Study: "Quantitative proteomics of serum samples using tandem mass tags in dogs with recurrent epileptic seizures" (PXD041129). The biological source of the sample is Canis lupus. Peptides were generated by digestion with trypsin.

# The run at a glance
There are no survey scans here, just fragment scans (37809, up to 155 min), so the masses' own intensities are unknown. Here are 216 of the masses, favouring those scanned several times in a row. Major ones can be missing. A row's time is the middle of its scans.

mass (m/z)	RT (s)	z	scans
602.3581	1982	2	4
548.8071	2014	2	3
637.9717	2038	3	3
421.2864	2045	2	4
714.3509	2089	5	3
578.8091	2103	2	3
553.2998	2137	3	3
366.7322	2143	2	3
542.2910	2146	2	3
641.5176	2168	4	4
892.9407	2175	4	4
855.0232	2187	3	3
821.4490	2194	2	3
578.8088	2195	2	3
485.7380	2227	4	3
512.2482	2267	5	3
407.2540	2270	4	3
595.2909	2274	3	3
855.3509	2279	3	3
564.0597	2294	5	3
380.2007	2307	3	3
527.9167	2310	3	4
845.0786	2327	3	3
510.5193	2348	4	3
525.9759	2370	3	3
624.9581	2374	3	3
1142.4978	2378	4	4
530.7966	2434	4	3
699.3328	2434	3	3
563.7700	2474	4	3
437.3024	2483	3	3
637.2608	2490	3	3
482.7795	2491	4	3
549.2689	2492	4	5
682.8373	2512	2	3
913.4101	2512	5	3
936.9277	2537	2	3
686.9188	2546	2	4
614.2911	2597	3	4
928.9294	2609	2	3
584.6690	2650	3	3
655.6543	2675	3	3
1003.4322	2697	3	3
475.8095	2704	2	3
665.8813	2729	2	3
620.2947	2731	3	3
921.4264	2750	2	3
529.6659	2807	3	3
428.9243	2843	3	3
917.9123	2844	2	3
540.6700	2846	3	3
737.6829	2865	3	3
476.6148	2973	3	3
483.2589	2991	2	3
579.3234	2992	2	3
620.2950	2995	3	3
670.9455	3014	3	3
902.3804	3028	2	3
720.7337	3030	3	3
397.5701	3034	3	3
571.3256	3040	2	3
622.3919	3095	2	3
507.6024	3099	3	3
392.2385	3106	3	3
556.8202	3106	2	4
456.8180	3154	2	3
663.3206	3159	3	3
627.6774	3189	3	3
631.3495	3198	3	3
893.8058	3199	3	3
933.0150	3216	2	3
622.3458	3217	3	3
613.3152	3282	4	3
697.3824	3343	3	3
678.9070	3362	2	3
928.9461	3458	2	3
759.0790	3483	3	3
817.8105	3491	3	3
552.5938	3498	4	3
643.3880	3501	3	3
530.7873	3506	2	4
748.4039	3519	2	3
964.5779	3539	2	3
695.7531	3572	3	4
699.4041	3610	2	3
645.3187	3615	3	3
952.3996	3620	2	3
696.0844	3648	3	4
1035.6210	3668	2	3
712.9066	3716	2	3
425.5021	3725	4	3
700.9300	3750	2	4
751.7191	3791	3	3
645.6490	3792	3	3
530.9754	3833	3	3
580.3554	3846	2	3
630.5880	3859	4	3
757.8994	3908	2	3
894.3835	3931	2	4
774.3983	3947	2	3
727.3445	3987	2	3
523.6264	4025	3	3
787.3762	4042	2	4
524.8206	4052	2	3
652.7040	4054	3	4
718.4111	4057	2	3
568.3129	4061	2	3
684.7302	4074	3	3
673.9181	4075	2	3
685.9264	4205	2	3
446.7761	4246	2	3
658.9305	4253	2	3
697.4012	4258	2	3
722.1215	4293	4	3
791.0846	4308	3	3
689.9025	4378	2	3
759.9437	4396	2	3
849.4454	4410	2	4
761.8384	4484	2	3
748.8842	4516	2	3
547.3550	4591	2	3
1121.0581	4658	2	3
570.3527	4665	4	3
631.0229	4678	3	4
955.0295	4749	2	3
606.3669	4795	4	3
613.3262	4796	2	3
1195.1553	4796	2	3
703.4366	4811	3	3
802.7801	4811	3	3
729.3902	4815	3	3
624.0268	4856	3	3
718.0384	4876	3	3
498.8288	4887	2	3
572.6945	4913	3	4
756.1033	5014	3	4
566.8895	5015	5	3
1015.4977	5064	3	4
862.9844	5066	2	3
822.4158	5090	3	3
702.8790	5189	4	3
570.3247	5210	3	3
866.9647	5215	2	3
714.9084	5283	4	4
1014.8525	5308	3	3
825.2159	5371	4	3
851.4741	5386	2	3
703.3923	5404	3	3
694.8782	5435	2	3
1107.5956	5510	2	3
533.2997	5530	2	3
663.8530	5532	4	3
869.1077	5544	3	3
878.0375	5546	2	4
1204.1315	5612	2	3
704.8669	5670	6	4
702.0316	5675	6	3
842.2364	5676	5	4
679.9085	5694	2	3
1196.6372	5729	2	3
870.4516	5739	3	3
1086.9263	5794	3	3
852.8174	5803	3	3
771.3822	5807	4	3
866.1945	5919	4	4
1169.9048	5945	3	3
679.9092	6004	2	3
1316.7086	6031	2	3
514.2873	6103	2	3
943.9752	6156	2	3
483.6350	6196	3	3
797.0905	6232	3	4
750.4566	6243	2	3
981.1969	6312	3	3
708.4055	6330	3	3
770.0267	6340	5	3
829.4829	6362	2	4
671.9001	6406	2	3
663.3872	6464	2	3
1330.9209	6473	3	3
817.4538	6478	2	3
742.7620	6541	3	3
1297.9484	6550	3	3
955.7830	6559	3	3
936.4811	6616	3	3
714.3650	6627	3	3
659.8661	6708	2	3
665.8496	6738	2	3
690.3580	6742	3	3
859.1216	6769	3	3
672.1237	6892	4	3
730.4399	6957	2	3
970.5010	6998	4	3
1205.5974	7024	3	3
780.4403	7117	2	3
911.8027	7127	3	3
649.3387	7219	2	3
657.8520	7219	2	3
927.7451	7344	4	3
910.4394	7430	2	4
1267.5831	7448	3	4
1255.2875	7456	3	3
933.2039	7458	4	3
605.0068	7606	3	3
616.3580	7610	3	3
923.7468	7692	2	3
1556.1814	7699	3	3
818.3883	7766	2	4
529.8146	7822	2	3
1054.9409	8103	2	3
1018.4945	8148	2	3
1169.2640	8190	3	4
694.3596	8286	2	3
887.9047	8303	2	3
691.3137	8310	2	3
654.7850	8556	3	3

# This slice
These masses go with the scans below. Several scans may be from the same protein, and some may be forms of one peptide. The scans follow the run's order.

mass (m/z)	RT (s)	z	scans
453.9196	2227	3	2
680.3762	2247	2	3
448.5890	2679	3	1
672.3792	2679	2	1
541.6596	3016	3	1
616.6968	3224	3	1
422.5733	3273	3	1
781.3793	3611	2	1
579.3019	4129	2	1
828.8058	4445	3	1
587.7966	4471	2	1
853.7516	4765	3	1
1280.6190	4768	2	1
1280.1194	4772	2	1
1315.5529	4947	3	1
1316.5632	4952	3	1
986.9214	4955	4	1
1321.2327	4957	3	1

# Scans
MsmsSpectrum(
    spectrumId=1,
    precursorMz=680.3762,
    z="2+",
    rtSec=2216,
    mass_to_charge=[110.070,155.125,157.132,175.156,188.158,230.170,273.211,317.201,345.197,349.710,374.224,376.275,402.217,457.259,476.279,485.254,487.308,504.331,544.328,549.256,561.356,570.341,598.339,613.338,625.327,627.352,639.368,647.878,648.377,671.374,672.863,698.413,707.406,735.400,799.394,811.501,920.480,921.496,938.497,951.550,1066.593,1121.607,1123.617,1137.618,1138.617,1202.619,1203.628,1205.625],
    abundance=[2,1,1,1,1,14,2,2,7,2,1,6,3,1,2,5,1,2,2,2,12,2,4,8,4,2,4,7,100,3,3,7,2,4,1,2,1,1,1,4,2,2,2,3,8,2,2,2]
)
Candidate: [TMT6plex]-DGM[Oxidation]LHGQK[TMT6plex] - secure, 99%
From: Beta-2-glycoprotein 1 (APOH, P33703)
Assignments: 110.070 [Imm-H], 230.170 [whole tag], 317.201 [a1], 345.197 [b1], 349.710 [y4^2+], 374.224 [a2], 376.275 [y1], 402.217 [b2], 485.254 [b3-64], 487.308 [y2-17], 504.331 [y2], 544.328 [y3-17], 549.256 [b3], 561.356 [y3], 598.339 [b4-64], 648.377 [precursor-64^2+], 671.374 [precursor-18^2+], 698.413 [y4], 735.400 [b5-64], 799.394 [b5], 811.501 [y5], 920.480 [b7-64], 951.550 [y7-64]

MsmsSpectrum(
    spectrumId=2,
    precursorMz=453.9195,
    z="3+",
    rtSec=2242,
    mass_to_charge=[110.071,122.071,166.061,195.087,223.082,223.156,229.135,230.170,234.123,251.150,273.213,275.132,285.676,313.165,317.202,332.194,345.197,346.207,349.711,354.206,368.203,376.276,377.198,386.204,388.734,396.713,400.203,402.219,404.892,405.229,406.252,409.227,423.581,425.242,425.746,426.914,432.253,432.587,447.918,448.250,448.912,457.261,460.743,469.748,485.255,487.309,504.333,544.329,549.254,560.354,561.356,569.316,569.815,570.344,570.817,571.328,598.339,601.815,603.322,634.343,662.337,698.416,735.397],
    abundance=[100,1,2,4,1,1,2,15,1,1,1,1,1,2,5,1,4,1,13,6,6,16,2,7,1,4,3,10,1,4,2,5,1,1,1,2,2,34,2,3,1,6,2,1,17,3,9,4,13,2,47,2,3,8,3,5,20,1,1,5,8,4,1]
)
The same neutral mass as scan 1, at another charge and at about the same time. Shared peaks include that scan's b1, b2, b3, y1, y2, y3, y4 and y4^2+.
Candidate: [TMT6plex]-DGM[Oxidation]LHGQK[TMT6plex] - secure, 99%
From: Beta-2-glycoprotein 1 (APOH, P33703)
Assignments: 110.071 [Imm-H], 195.087 [internal HG], 223.156 [internal LH-28], 230.170 [whole tag], 251.150 [internal LH], 317.202 [a1], 345.197 [b1], 349.711 [y4^2+], 376.276 [y1], 400.203 [b5^2+], 402.219 [b2], 406.252 [y5^2+], 432.587 [precursor-64^3+], 447.918 [precursor-18^3+], 448.250 [precursor-18^3+ 13C], 485.255 [b3-64], 487.309 [y2-17], 504.333 [y2], 544.329 [y3-17], 549.254 [b3], 561.356 [y3], 598.339 [b4-64], 634.343 [a4], 662.337 [b4], 698.416 [y4], 735.397 [b5-64]

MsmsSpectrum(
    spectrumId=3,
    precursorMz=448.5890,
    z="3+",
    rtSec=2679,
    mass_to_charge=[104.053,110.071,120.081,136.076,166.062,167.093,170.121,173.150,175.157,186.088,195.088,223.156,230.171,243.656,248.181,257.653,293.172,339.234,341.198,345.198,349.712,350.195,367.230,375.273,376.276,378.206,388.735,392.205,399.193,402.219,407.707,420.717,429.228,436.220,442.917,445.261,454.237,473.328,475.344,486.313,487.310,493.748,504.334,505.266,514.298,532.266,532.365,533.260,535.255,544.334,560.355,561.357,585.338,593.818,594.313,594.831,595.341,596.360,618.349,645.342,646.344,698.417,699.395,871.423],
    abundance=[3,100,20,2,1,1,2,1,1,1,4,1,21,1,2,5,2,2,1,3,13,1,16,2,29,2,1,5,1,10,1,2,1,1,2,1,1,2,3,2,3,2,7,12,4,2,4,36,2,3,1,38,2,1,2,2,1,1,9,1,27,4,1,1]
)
Against scan 2, this peptide measures about 15.99 Da lighter. The peaks in common include that scan's b1, b2, y1, y2, y3, y4 and y4^2+. Moved by the same mass, divided by the ion's charge: that scan's b3 to 533.260, b4 to 646.344, b5^2+ to 392.205.
Candidate: [TMT6plex]-DGMLHGQK[TMT6plex] - secure, 99%
From: Beta-2-glycoprotein 1 (APOH, P33703)
Assignments: 104.053 [Imm-M], 110.071 [Imm-H], 167.093 [internal HG-28], 186.088 [internal GQ], 195.088 [internal HG], 230.171 [whole tag], 341.198 [y4-17^2+], 345.198 [b1], 349.712 [y4^2+], 376.276 [y1], 392.205 [b5^2+], 402.219 [b2], 420.717 [b6^2+], 442.917 [precursor-17^3+], 487.310 [y2-17], 504.334 [y2], 505.266 [a3], 533.260 [b3], 544.334 [y3-17], 561.357 [y3], 618.349 [a4], 646.344 [b4], 698.417 [y4]

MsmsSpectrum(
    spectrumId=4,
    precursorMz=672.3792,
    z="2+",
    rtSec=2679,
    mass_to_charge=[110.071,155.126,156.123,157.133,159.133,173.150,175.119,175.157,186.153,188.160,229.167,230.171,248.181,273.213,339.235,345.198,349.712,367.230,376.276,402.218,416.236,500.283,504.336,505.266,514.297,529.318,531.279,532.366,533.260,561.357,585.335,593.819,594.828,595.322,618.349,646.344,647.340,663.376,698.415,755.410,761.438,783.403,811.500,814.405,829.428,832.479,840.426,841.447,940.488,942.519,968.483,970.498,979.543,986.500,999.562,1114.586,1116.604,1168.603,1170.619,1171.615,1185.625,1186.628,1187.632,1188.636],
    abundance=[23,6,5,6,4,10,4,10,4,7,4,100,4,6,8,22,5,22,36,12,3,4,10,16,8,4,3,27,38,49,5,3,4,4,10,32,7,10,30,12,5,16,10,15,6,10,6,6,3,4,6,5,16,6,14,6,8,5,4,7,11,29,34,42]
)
The same neutral mass as scan 3, at another charge and at about the same time. Recurring here: that scan's b2, b3, b4, y1, y2, y3, y4 and y4^2+.
Candidate: [TMT6plex]-DGMLHGQK[TMT6plex] - secure, 99%
From: Beta-2-glycoprotein 1 (APOH, P33703)
Assignments: 110.071 [Imm-H], 230.171 [whole tag], 345.198 [b1], 349.712 [y4^2+], 376.276 [y1], 402.218 [b2], 500.283 [y7^2+], 504.336 [y2], 505.266 [a3], 533.260 [b3], 561.357 [y3], 618.349 [a4], 646.344 [b4], 663.376 [precursor-18^2+], 698.415 [y4], 755.410 [a5], 783.403 [b5], 811.500 [y5], 840.426 [b6], 940.488 [a7], 968.483 [b7], 999.562 [y7]

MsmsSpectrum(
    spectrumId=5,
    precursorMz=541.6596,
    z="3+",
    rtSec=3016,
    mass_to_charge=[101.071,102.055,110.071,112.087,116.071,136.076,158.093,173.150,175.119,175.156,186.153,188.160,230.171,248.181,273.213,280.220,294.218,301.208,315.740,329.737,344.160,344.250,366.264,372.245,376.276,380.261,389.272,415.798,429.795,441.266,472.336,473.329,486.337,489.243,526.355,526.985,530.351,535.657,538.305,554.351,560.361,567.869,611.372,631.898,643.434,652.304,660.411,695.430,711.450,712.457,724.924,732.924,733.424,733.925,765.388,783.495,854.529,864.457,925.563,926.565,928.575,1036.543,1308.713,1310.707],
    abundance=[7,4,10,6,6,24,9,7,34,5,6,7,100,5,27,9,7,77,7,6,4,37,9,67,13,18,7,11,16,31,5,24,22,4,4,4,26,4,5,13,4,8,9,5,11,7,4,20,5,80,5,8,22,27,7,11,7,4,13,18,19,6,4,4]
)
Candidate: [TMT6plex]-K[TMT6plex]ATVLYQGER - secure, 99%
From: Beta-2-glycoprotein 1 (APOH, P33703)
Assignments: 101.071 [Imm-Q], 102.055 [Imm-E], 112.087 [Imm-R-17], 136.076 [Imm-Y], 158.093 [y1-17], 175.119 [y1], 230.171 [whole tag], 294.218 [b1^2+], 329.737 [b2^2+], 344.160 [y3-17], 380.261 [b3^2+], 429.795 [b4^2+], 486.337 [b5^2+], 489.243 [y4], 535.657 [precursor-18^3+], 567.869 [b6^2+], 631.898 [b7^2+], 652.304 [y5], 660.411 [b8^2+], 724.924 [b9^2+], 765.388 [y6], 864.457 [y7], 1036.543 [y9]

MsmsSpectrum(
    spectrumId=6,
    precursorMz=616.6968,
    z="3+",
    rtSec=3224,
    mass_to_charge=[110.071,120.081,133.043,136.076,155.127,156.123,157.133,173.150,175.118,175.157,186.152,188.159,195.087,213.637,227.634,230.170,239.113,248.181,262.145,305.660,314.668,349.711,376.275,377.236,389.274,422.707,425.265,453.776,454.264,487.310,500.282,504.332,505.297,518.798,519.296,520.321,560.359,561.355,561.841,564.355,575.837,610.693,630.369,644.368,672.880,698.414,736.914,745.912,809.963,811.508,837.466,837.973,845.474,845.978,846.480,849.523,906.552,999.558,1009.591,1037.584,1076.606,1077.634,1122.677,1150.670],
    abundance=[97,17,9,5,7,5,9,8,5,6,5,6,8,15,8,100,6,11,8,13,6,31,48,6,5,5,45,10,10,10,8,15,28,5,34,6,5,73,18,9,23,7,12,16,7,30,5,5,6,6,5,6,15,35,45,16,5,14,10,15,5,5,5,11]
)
Against scan 3, the neutral mass is about 504.32 Da heavier. Recurring here: that scan's y1, y2, y3, y4 and y4^2+. Moved by the same mass, divided by the ion's charge: scan 3's b1 to 849.523 (b3 here), b2 to 906.552 (b4 here), b3 to 1037.584 (b5 here), b4 to 1150.670 (b6 here), b5^2+ to 644.368 (b7^2+ here).
Candidate: [TMT6plex]-FK[TMT6plex]DGMLHGQK[TMT6plex] - secure, 99%
From: Beta-2-glycoprotein 1 (APOH, P33703)
Assignments: 110.071 [Imm-H], 120.081 [Imm-F], 195.087 [internal HG], 230.170 [whole tag], 349.711 [y4^2+], 376.275 [y1], 377.236 [b1], 425.265 [b3^2+], 453.776 [b4^2+], 487.310 [y2-17], 500.282 [y7^2+], 504.332 [y2], 519.296 [b5^2+], 561.355 [y3], 575.837 [b6^2+], 610.693 [precursor-18^3+], 644.368 [b7^2+], 672.880 [b8^2+], 698.414 [y4], 736.914 [b9^2+], 849.523 [b3], 906.552 [b4], 999.558 [y7], 1009.591 [a5], 1037.584 [b5], 1122.677 [a6], 1150.670 [b6]

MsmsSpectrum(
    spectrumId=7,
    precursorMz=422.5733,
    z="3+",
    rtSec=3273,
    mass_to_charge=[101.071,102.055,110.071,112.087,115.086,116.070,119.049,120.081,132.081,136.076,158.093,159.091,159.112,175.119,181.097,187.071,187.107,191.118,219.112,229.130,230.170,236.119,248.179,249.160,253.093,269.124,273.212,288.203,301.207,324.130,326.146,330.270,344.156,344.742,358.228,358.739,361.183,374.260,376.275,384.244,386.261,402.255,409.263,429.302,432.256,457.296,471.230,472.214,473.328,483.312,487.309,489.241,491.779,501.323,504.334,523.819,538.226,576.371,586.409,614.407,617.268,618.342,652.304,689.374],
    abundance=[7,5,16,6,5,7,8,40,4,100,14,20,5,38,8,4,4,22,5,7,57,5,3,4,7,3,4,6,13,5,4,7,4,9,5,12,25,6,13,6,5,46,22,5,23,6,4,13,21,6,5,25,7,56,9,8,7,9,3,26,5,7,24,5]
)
Relative to scan 5, the neutral mass is about 357.26 Da lighter. The peaks in common include scan 5's y1, y4 and y5.
Candidate: [TMT6plex]-ATVLYQGER - secure, 99%
From: Beta-2-glycoprotein 1 (APOH, P33703)
Assignments: 101.071 [Imm-Q], 102.055 [Imm-E], 112.087 [Imm-R-17], 136.076 [Imm-Y], 158.093 [y1-17], 175.119 [y1], 181.097 [y3^2+], 187.071 [internal GE], 230.170 [whole tag], 236.119 [y4-18^2+], 273.212 [a1], 301.207 [b1], 344.156 [y3-17], 361.183 [y3], 374.260 [a2], 384.244 [b2-18], 402.255 [b2], 471.230 [y4-18], 472.214 [y4-17], 473.328 [a3], 483.312 [b3-18], 489.241 [y4], 501.323 [b3], 586.409 [a4], 614.407 [b4], 652.304 [y5]

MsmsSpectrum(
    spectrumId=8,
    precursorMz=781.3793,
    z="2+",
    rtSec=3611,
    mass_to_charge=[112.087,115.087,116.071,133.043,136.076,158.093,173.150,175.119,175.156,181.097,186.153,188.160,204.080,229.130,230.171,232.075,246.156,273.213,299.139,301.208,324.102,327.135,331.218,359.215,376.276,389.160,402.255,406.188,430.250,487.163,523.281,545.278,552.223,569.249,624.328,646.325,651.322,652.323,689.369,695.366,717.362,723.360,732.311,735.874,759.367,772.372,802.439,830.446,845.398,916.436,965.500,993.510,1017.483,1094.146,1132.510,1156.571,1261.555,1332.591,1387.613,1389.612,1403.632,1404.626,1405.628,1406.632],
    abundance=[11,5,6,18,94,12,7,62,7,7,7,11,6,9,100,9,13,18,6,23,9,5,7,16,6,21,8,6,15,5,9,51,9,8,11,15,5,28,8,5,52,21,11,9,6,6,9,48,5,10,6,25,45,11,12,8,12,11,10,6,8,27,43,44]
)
Candidate: [TMT6plex]-AEDTALYYC[Carbamidomethyl]AR - favoured, 75%; alternatively [TMT6plex]-AEDTAIYYC[Carbamidomethyl]AR - outside chance, 20%
From: Ig-like domain-containing protein (A0A8I3PXQ9)
Assignments (best match): 112.087 [Imm-R-17], 133.043 [Imm-C(cam)], 136.076 [Imm-Y], 158.093 [y1-17], 175.119 [y1], 204.080 [internal C[Carbamidomethyl]A-28], 229.130 [y2-17], 230.171 [whole tag], 232.075 [internal C[Carbamidomethyl]A], 246.156 [y2], 273.213 [a1], 299.139 [internal YY-28], 301.208 [b1], 324.102 [internal YC[Carbamidomethyl]], 327.135 [internal YY], 389.160 [y3-17], 402.255 [a2], 406.188 [y3], 430.250 [b2], 487.163 [internal YYC[Carbamidomethyl]], 545.278 [b3], 552.223 [y4-17], 569.249 [y4], 646.325 [b4], 689.369 [a5], 717.362 [b5], 732.311 [y5], 772.372 [precursor-18^2+], 830.446 [b6], 845.398 [y6], 916.436 [y7], 993.510 [b7], 1017.483 [y8], 1132.510 [y9], 1156.571 [b8], 1261.555 [y10]

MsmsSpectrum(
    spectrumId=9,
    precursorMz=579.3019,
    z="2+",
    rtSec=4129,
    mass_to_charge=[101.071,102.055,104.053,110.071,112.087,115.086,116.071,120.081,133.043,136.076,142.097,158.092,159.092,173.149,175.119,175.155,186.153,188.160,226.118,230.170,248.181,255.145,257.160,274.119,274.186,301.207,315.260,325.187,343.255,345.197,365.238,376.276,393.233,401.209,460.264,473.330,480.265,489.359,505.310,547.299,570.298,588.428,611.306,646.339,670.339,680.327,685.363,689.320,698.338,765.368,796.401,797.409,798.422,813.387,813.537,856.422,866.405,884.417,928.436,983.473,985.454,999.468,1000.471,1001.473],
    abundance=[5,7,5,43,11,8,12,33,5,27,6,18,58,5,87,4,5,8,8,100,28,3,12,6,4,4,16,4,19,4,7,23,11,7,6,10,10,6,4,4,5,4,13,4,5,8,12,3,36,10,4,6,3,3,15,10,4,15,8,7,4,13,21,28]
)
Candidate: [TMT6plex]-YAM[Oxidation]SWVR - secure, 99%
From: Ig-like domain-containing protein (A0A8I3PXQ9)
Assignments: 104.053 [Imm-M], 112.087 [Imm-R-17], 136.076 [Imm-Y], 158.092 [y1-17], 159.092 [Imm-W], 175.119 [y1], 230.170 [whole tag], 257.160 [y2-17], 274.186 [y2], 365.238 [a1], 393.233 [b1], 460.264 [y3], 547.299 [y4], 570.298 [precursor-18^2+], 611.306 [b3], 670.339 [a4], 680.327 [b4-18], 698.338 [b4], 765.368 [y6], 856.422 [a5], 866.405 [b5-18], 884.417 [b5]

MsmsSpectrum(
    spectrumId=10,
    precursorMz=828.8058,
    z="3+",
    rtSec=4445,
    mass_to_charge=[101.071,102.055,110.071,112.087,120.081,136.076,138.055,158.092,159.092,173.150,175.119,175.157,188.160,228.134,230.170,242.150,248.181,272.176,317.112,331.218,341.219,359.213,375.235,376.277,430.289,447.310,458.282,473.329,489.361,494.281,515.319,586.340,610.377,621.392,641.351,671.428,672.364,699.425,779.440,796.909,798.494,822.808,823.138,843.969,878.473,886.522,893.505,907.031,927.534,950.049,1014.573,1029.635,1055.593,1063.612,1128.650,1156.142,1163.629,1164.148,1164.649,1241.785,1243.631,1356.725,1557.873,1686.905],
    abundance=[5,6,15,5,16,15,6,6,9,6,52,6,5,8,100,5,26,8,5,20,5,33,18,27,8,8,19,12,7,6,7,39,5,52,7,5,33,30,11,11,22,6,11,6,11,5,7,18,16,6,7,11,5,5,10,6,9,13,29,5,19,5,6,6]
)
Candidate: [TMT6plex]-EVQLVETEGDLVK[TMT6plex]PGGSLR - secure, 99%
From: Ig-like domain-containing protein (A0A8C0M349)
Assignments: 101.071 [Imm-Q], 102.055 [Imm-E], 112.087 [Imm-R-17], 158.092 [y1-17], 175.119 [y1], 230.170 [whole tag], 331.218 [a1], 341.219 [internal VQL], 359.213 [b1], 375.235 [y3], 430.289 [a2], 458.282 [b2], 586.340 [b3], 671.428 [a4], 699.425 [b4], 779.440 [y13^2+], 798.494 [b5], 822.808 [precursor-18^3+], 823.138 [precursor-17^3+], 843.969 [y14^2+], 893.505 [y15^2+], 927.534 [b6], 950.049 [b13^2+], 1055.593 [b16^2+], 1063.612 [y18^2+], 1557.873 [y13]

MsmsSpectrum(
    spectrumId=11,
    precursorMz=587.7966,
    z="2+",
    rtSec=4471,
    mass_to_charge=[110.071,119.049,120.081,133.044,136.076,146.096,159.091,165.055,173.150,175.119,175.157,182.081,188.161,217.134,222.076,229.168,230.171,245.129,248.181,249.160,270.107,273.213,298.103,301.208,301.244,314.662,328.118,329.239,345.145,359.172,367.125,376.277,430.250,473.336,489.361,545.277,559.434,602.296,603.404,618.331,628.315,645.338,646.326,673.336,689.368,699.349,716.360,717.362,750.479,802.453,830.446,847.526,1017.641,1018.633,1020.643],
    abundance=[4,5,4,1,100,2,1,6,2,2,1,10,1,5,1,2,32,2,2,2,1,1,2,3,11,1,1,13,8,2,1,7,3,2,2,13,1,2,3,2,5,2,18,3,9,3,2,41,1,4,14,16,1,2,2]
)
Candidate: [TMT6plex]-AEDTALYY - uncertain, 50%; alternatively [TMT6plex]-AEDTAIYY - uncertain, 50%
From: Ig-like domain-containing protein (A0A8I3PXQ9)
Assignments (best match): 136.076 [Imm-Y], 182.081 [y1], 230.171 [whole tag], 273.213 [a1], 301.208 [b1], 345.145 [y2], 430.250 [b2], 545.277 [b3], 618.331 [a4], 628.315 [b4-18], 646.326 [b4], 689.368 [a5], 699.349 [b5-18], 717.362 [b5], 802.453 [a6], 830.446 [b6]

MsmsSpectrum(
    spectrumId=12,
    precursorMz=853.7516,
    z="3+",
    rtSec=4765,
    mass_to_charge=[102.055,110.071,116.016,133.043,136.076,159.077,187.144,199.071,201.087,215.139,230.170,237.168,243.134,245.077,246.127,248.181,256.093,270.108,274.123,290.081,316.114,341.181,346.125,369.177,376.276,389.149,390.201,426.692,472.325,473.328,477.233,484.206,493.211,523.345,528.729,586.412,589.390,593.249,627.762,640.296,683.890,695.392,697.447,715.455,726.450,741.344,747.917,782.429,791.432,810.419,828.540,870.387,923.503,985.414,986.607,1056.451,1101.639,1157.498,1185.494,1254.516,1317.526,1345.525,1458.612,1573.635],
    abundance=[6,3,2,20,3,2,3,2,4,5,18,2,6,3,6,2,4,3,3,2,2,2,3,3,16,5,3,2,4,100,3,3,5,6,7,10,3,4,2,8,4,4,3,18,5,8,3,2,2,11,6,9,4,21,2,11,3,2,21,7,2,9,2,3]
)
Candidate: [TMT6plex]-C[Carbamidomethyl]SYTEDAEC[Carbamidomethyl]IDGTIEIPK[TMT6plex] - secure, 99%
From: Beta-2-glycoprotein 1 (APOH, P33703)
Assignments: 102.055 [Imm-E], 133.043 [Imm-C(cam)], 136.076 [Imm-Y], 159.077 [internal GT], 187.144 [internal TI-28], 201.087 [internal AE], 215.139 [internal TI], 230.170 [whole tag], 237.168 [y2^2+], 243.134 [internal IE], 245.077 [internal ED], 246.127 [internal C[Carbamidomethyl]I-28], 274.123 [internal C[Carbamidomethyl]I], 290.081 [internal EC[Carbamidomethyl]], 316.114 [internal EDA], 346.125 [internal TED], 376.276 [y1], 389.149 [internal C[Carbamidomethyl]ID], 390.201 [b1], 473.328 [y2], 477.233 [b2], 586.412 [y3], 640.296 [b3], 697.447 [y4-18], 715.455 [y4], 741.344 [b4], 828.540 [y5], 870.387 [b5], 985.414 [b6], 986.607 [y7], 1056.451 [b7], 1101.639 [y8], 1157.498 [a8], 1185.494 [b8], 1317.526 [a9], 1345.525 [b9], 1458.612 [b10], 1573.635 [b11]

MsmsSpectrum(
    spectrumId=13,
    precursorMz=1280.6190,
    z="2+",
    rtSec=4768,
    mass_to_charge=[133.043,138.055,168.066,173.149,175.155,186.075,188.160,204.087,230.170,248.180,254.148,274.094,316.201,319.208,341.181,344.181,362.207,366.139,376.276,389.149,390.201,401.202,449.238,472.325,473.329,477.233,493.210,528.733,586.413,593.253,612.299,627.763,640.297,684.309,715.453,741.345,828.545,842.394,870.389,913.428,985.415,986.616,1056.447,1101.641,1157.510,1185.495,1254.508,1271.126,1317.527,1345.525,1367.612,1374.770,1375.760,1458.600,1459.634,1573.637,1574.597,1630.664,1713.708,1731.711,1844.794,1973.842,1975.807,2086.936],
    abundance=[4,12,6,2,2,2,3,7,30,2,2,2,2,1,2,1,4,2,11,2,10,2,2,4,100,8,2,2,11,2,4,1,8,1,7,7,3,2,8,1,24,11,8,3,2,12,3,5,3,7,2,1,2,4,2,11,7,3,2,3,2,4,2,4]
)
Candidate: [TMT6plex]-C[Carbamidomethyl]SYTEDAEC[Carbamidomethyl]IDGTIEIPK[TMT6plex] at M+1 - secure, 99%
From: Beta-2-glycoprotein 1 (APOH, P33703)
Assignments: 133.043 [Imm-C(cam)], 230.170 [whole tag], 344.181 [internal TIE], 362.207 [a1], 376.276 [y1], 389.149 [internal C[Carbamidomethyl]ID], 390.201 [b1], 401.202 [internal GTIE], 449.238 [a2], 473.329 [y2], 477.233 [b2], 586.413 [y3], 612.299 [a3], 640.297 [b3], 715.453 [y4], 741.345 [b4], 828.545 [y5], 842.394 [a5], 870.389 [b5], 985.415 [b6], 986.616 [y7], 1056.447 [b7], 1101.641 [y8], 1185.495 [b8], 1271.126 [precursor-18^2+], 1317.527 [a9], 1345.525 [b9], 1458.600 [b10], 1573.637 [b11], 1630.664 [b12], 1713.708 [b13-18], 1731.711 [b13], 1844.794 [b14], 1973.842 [b15], 2086.936 [b16]

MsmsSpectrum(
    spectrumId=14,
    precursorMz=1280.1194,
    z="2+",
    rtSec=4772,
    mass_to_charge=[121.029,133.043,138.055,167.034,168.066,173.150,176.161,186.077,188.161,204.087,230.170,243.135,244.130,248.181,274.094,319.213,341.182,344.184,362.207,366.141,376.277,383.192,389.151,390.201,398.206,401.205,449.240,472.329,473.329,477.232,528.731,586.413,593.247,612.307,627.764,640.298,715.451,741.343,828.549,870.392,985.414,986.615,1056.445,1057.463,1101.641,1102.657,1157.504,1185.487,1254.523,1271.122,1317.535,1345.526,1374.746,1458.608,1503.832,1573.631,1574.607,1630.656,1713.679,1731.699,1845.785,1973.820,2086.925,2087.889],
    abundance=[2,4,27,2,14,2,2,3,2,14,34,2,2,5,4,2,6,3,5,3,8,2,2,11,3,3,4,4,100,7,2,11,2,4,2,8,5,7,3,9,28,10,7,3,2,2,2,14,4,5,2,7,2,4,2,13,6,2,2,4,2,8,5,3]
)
Same neutral mass as scan 12, in a different charge state and at about the same time. Shared peaks include scan 12's b11, y1, y2, y3, y4, y5, y7 and y8.
Candidate: [TMT6plex]-C[Carbamidomethyl]SYTEDAEC[Carbamidomethyl]IDGTIEIPK[TMT6plex] - secure, 99%
From: Beta-2-glycoprotein 1 (APOH, P33703)
Assignments: 133.043 [Imm-C(cam)], 230.170 [whole tag], 243.135 [internal IE], 344.184 [internal TIE], 362.207 [a1], 376.277 [y1], 389.151 [internal C[Carbamidomethyl]ID], 390.201 [b1], 401.205 [internal GTIE], 449.240 [a2], 473.329 [y2], 477.232 [b2], 586.413 [y3], 612.307 [a3], 640.298 [b3], 715.451 [y4], 741.343 [b4], 828.549 [y5], 870.392 [b5], 985.414 [b6], 986.615 [y7], 1056.445 [b7], 1101.641 [y8], 1157.504 [a8], 1185.487 [b8], 1271.122 [precursor-18^2+], 1317.535 [a9], 1345.526 [b9], 1374.746 [y10], 1458.608 [b10], 1573.631 [b11], 1630.656 [b12], 1713.679 [b13-18], 1731.699 [b13], 1973.820 [b15], 2086.925 [b16]

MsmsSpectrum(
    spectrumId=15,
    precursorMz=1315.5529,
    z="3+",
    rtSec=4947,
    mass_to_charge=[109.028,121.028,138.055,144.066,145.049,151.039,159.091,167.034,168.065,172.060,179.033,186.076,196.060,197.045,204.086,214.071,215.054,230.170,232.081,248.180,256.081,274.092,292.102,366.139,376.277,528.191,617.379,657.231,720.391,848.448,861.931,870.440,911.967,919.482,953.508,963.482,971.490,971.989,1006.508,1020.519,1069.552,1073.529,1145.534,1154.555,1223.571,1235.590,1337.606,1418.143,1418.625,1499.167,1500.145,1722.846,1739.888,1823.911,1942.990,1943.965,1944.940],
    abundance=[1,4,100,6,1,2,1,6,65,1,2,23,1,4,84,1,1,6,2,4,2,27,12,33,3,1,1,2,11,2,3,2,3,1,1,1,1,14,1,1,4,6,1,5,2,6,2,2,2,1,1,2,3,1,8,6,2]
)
Candidate: [TMT6plex]-FGN[Glycan:HexNAc4Hex5NeuAc2]WSAQPSC[Carbamidomethyl]K[TMT6plex] - probable, 90%
From: Beta-2-glycoprotein 1 (APOH, P33703)
Assignments: 138.055 [oxonium HexNAc fragment], 144.066 [oxonium HexNAc fragment], 159.091 [Imm-W], 168.065 [oxonium HexNAc-2H2O], 186.076 [oxonium HexNAc-H2O], 204.086 [oxonium HexNAc], 230.170 [whole tag], 274.092 [oxonium NeuAc-H2O], 292.102 [oxonium NeuAc], 366.139 [oxonium HexHexNAc], 376.277 [y1], 528.191 [oxonium Hex2HexNAc], 657.231 [oxonium HexHexNAcNeuAc], 720.391 [y4], 848.448 [y5], 870.440 [Y0^2+], 919.482 [y6], 971.989 [Y1^2+], 1006.508 [y7], 1020.519 [b7], 1073.529 [Y2^2+], 1154.555 [Y3^2+], 1235.590 [Y4^2+], 1739.888 [Y0], 1942.990 [Y1]

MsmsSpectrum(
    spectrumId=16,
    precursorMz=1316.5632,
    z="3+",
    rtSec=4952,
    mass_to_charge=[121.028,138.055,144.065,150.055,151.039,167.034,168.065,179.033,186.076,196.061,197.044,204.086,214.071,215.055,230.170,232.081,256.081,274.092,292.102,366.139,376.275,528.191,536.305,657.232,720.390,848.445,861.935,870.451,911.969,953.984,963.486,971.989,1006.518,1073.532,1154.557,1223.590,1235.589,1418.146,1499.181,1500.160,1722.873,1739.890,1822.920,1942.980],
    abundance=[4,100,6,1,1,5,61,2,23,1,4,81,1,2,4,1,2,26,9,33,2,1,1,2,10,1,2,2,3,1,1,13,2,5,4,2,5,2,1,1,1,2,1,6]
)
Candidate: [TMT6plex]-FGNWSAQPSC[Carbamidomethyl]K[TMT6plex] carrying about 2206 Da of N-glycan of unsettled composition, taking the precursor as the M+2 isotope peak - probable, 90%
From: Beta-2-glycoprotein 1 (APOH, P33703)
Assignments: 138.055 [oxonium HexNAc fragment], 144.065 [oxonium HexNAc fragment], 168.065 [oxonium HexNAc-2H2O], 186.076 [oxonium HexNAc-H2O], 204.086 [oxonium HexNAc], 230.170 [whole tag], 274.092 [oxonium NeuAc-H2O], 292.102 [oxonium NeuAc], 366.139 [oxonium HexHexNAc], 376.275 [y1], 528.191 [oxonium Hex2HexNAc], 536.305 [y2], 657.232 [oxonium HexHexNAcNeuAc], 720.390 [y4], 848.445 [y5], 870.451 [Y0^2+], 971.989 [Y1^2+], 1006.518 [y7], 1073.532 [Y2^2+], 1154.557 [Y3^2+], 1235.589 [Y4^2+], 1739.890 [Y0], 1942.980 [Y1]

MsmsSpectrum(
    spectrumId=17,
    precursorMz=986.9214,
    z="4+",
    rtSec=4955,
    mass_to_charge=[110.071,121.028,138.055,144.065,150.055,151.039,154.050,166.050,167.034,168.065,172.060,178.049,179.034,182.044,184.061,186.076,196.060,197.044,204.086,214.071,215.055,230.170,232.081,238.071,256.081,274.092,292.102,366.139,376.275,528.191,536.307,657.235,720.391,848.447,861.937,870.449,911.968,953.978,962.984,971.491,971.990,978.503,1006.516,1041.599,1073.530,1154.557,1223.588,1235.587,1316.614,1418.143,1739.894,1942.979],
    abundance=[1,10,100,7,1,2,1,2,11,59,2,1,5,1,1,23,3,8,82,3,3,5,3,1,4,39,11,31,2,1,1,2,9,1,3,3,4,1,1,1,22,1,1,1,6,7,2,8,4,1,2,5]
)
Candidate: [TMT6plex]-FGN[Glycan:HexNAc4Hex5NeuAc2]WSAQPSC[Carbamidomethyl]K[TMT6plex] - probable, 90%
From: Beta-2-glycoprotein 1 (APOH, P33703)
Assignments: 138.055 [oxonium HexNAc fragment], 144.065 [oxonium HexNAc fragment], 168.065 [oxonium HexNAc-2H2O], 186.076 [oxonium HexNAc-H2O], 204.086 [oxonium HexNAc], 230.170 [whole tag], 274.092 [oxonium NeuAc-H2O], 292.102 [oxonium NeuAc], 366.139 [oxonium HexHexNAc], 376.275 [y1], 528.191 [oxonium Hex2HexNAc], 536.307 [y2], 657.235 [oxonium HexHexNAcNeuAc], 720.391 [y4], 848.447 [y5], 870.449 [Y0^2+], 971.990 [Y1^2+], 1006.516 [y7], 1073.530 [Y2^2+], 1154.557 [Y3^2+], 1235.587 [Y4^2+], 1316.614 [Y5^2+], 1739.894 [Y0], 1942.979 [Y1]

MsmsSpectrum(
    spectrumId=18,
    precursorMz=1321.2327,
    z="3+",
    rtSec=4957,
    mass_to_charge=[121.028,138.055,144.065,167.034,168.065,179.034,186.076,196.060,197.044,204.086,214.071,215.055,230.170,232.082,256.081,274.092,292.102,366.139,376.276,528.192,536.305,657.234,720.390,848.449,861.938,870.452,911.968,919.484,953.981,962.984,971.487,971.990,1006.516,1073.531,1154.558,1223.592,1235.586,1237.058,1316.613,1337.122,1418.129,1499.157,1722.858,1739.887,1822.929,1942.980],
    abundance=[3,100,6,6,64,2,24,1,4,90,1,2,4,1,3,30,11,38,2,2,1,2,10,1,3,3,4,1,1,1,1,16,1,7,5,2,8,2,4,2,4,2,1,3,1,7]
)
Candidate: [TMT6plex]-FGNWSAQPSC[Carbamidomethyl]K[TMT6plex] carrying about 2222 Da of N-glycan of unsettled composition - probable, 90%
From: Beta-2-glycoprotein 1 (APOH, P33703)
Assignments: 138.055 [oxonium HexNAc fragment], 144.065 [oxonium HexNAc fragment], 168.065 [oxonium HexNAc-2H2O], 186.076 [oxonium HexNAc-H2O], 204.086 [oxonium HexNAc], 230.170 [whole tag], 274.092 [oxonium NeuAc-H2O], 292.102 [oxonium NeuAc], 366.139 [oxonium HexHexNAc], 376.276 [y1], 528.192 [oxonium Hex2HexNAc], 536.305 [y2], 657.234 [oxonium HexHexNAcNeuAc], 720.390 [y4], 848.449 [y5], 870.452 [Y0^2+], 919.484 [y6], 971.990 [Y1^2+], 1006.516 [y7], 1073.531 [Y2^2+], 1154.558 [Y3^2+], 1235.586 [Y4^2+], 1316.613 [Y5^2+], 1739.887 [Y0], 1942.980 [Y1]

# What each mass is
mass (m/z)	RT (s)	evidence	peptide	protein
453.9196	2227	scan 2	[TMT6plex]-DGM[Oxidation]LHGQK[TMT6plex]	APOH
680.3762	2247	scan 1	[TMT6plex]-DGM[Oxidation]LHGQK[TMT6plex]	APOH
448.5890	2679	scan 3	[TMT6plex]-DGMLHGQK[TMT6plex]	APOH
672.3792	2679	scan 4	[TMT6plex]-DGMLHGQK[TMT6plex]	APOH
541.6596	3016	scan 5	[TMT6plex]-K[TMT6plex]ATVLYQGER	APOH
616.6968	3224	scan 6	[TMT6plex]-FK[TMT6plex]DGMLHGQK[TMT6plex]	APOH
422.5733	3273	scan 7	[TMT6plex]-ATVLYQGER	APOH
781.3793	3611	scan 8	[TMT6plex]-AEDTALYYC[Carbamidomethyl]AR (I or L uncertain)	Ig-like domain-containing protein (A0A8I3PXQ9)
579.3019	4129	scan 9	[TMT6plex]-YAM[Oxidation]SWVR	Ig-like domain-containing protein (A0A8I3PXQ9)
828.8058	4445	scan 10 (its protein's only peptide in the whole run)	[TMT6plex]-EVQLVETEGDLVK[TMT6plex]PGGSLR	Ig-like domain-containing protein (A0A8C0M349) (rests on one peptide)
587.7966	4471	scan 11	[TMT6plex]-AEDTALYY (I or L uncertain)	Ig-like domain-containing protein (A0A8I3PXQ9)
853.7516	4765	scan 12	[TMT6plex]-C[Carbamidomethyl]SYTEDAEC[Carbamidomethyl]IDGTIEIPK[TMT6plex]	APOH
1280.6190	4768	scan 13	[TMT6plex]-C[Carbamidomethyl]SYTEDAEC[Carbamidomethyl]IDGTIEIPK[TMT6plex] at M+1	APOH
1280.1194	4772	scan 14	[TMT6plex]-C[Carbamidomethyl]SYTEDAEC[Carbamidomethyl]IDGTIEIPK[TMT6plex]	APOH
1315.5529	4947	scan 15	[TMT6plex]-FGN[Glycan:HexNAc4Hex5NeuAc2]WSAQPSC[Carbamidomethyl]K[TMT6plex]	APOH
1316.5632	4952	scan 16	[TMT6plex]-FGNWSAQPSC[Carbamidomethyl]K[TMT6plex] carrying about 2206 Da of N-glycan of unsettled composition, taking the precursor as the M+2 isotope peak	APOH
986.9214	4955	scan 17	[TMT6plex]-FGN[Glycan:HexNAc4Hex5NeuAc2]WSAQPSC[Carbamidomethyl]K[TMT6plex]	APOH
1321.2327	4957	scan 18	[TMT6plex]-FGNWSAQPSC[Carbamidomethyl]K[TMT6plex] carrying about 2222 Da of N-glycan of unsettled composition	APOH

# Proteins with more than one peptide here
- Scans 1, 2, 3, 4, 5, 6, 7, 12, 13, 14, 15, 16, 17 and 18: 6 peptides of Beta-2-glycoprotein 1 (APOH, P33703). These scans cover residues 251-261, 270-279, 286-295 and 307-324 of its 345 residues.
- Scans 8, 9 and 11: 3 peptides of Ig-like domain-containing protein (A0A8I3PXQ9). These scans cover residues 51-57 and 107-117 of its 150 residues.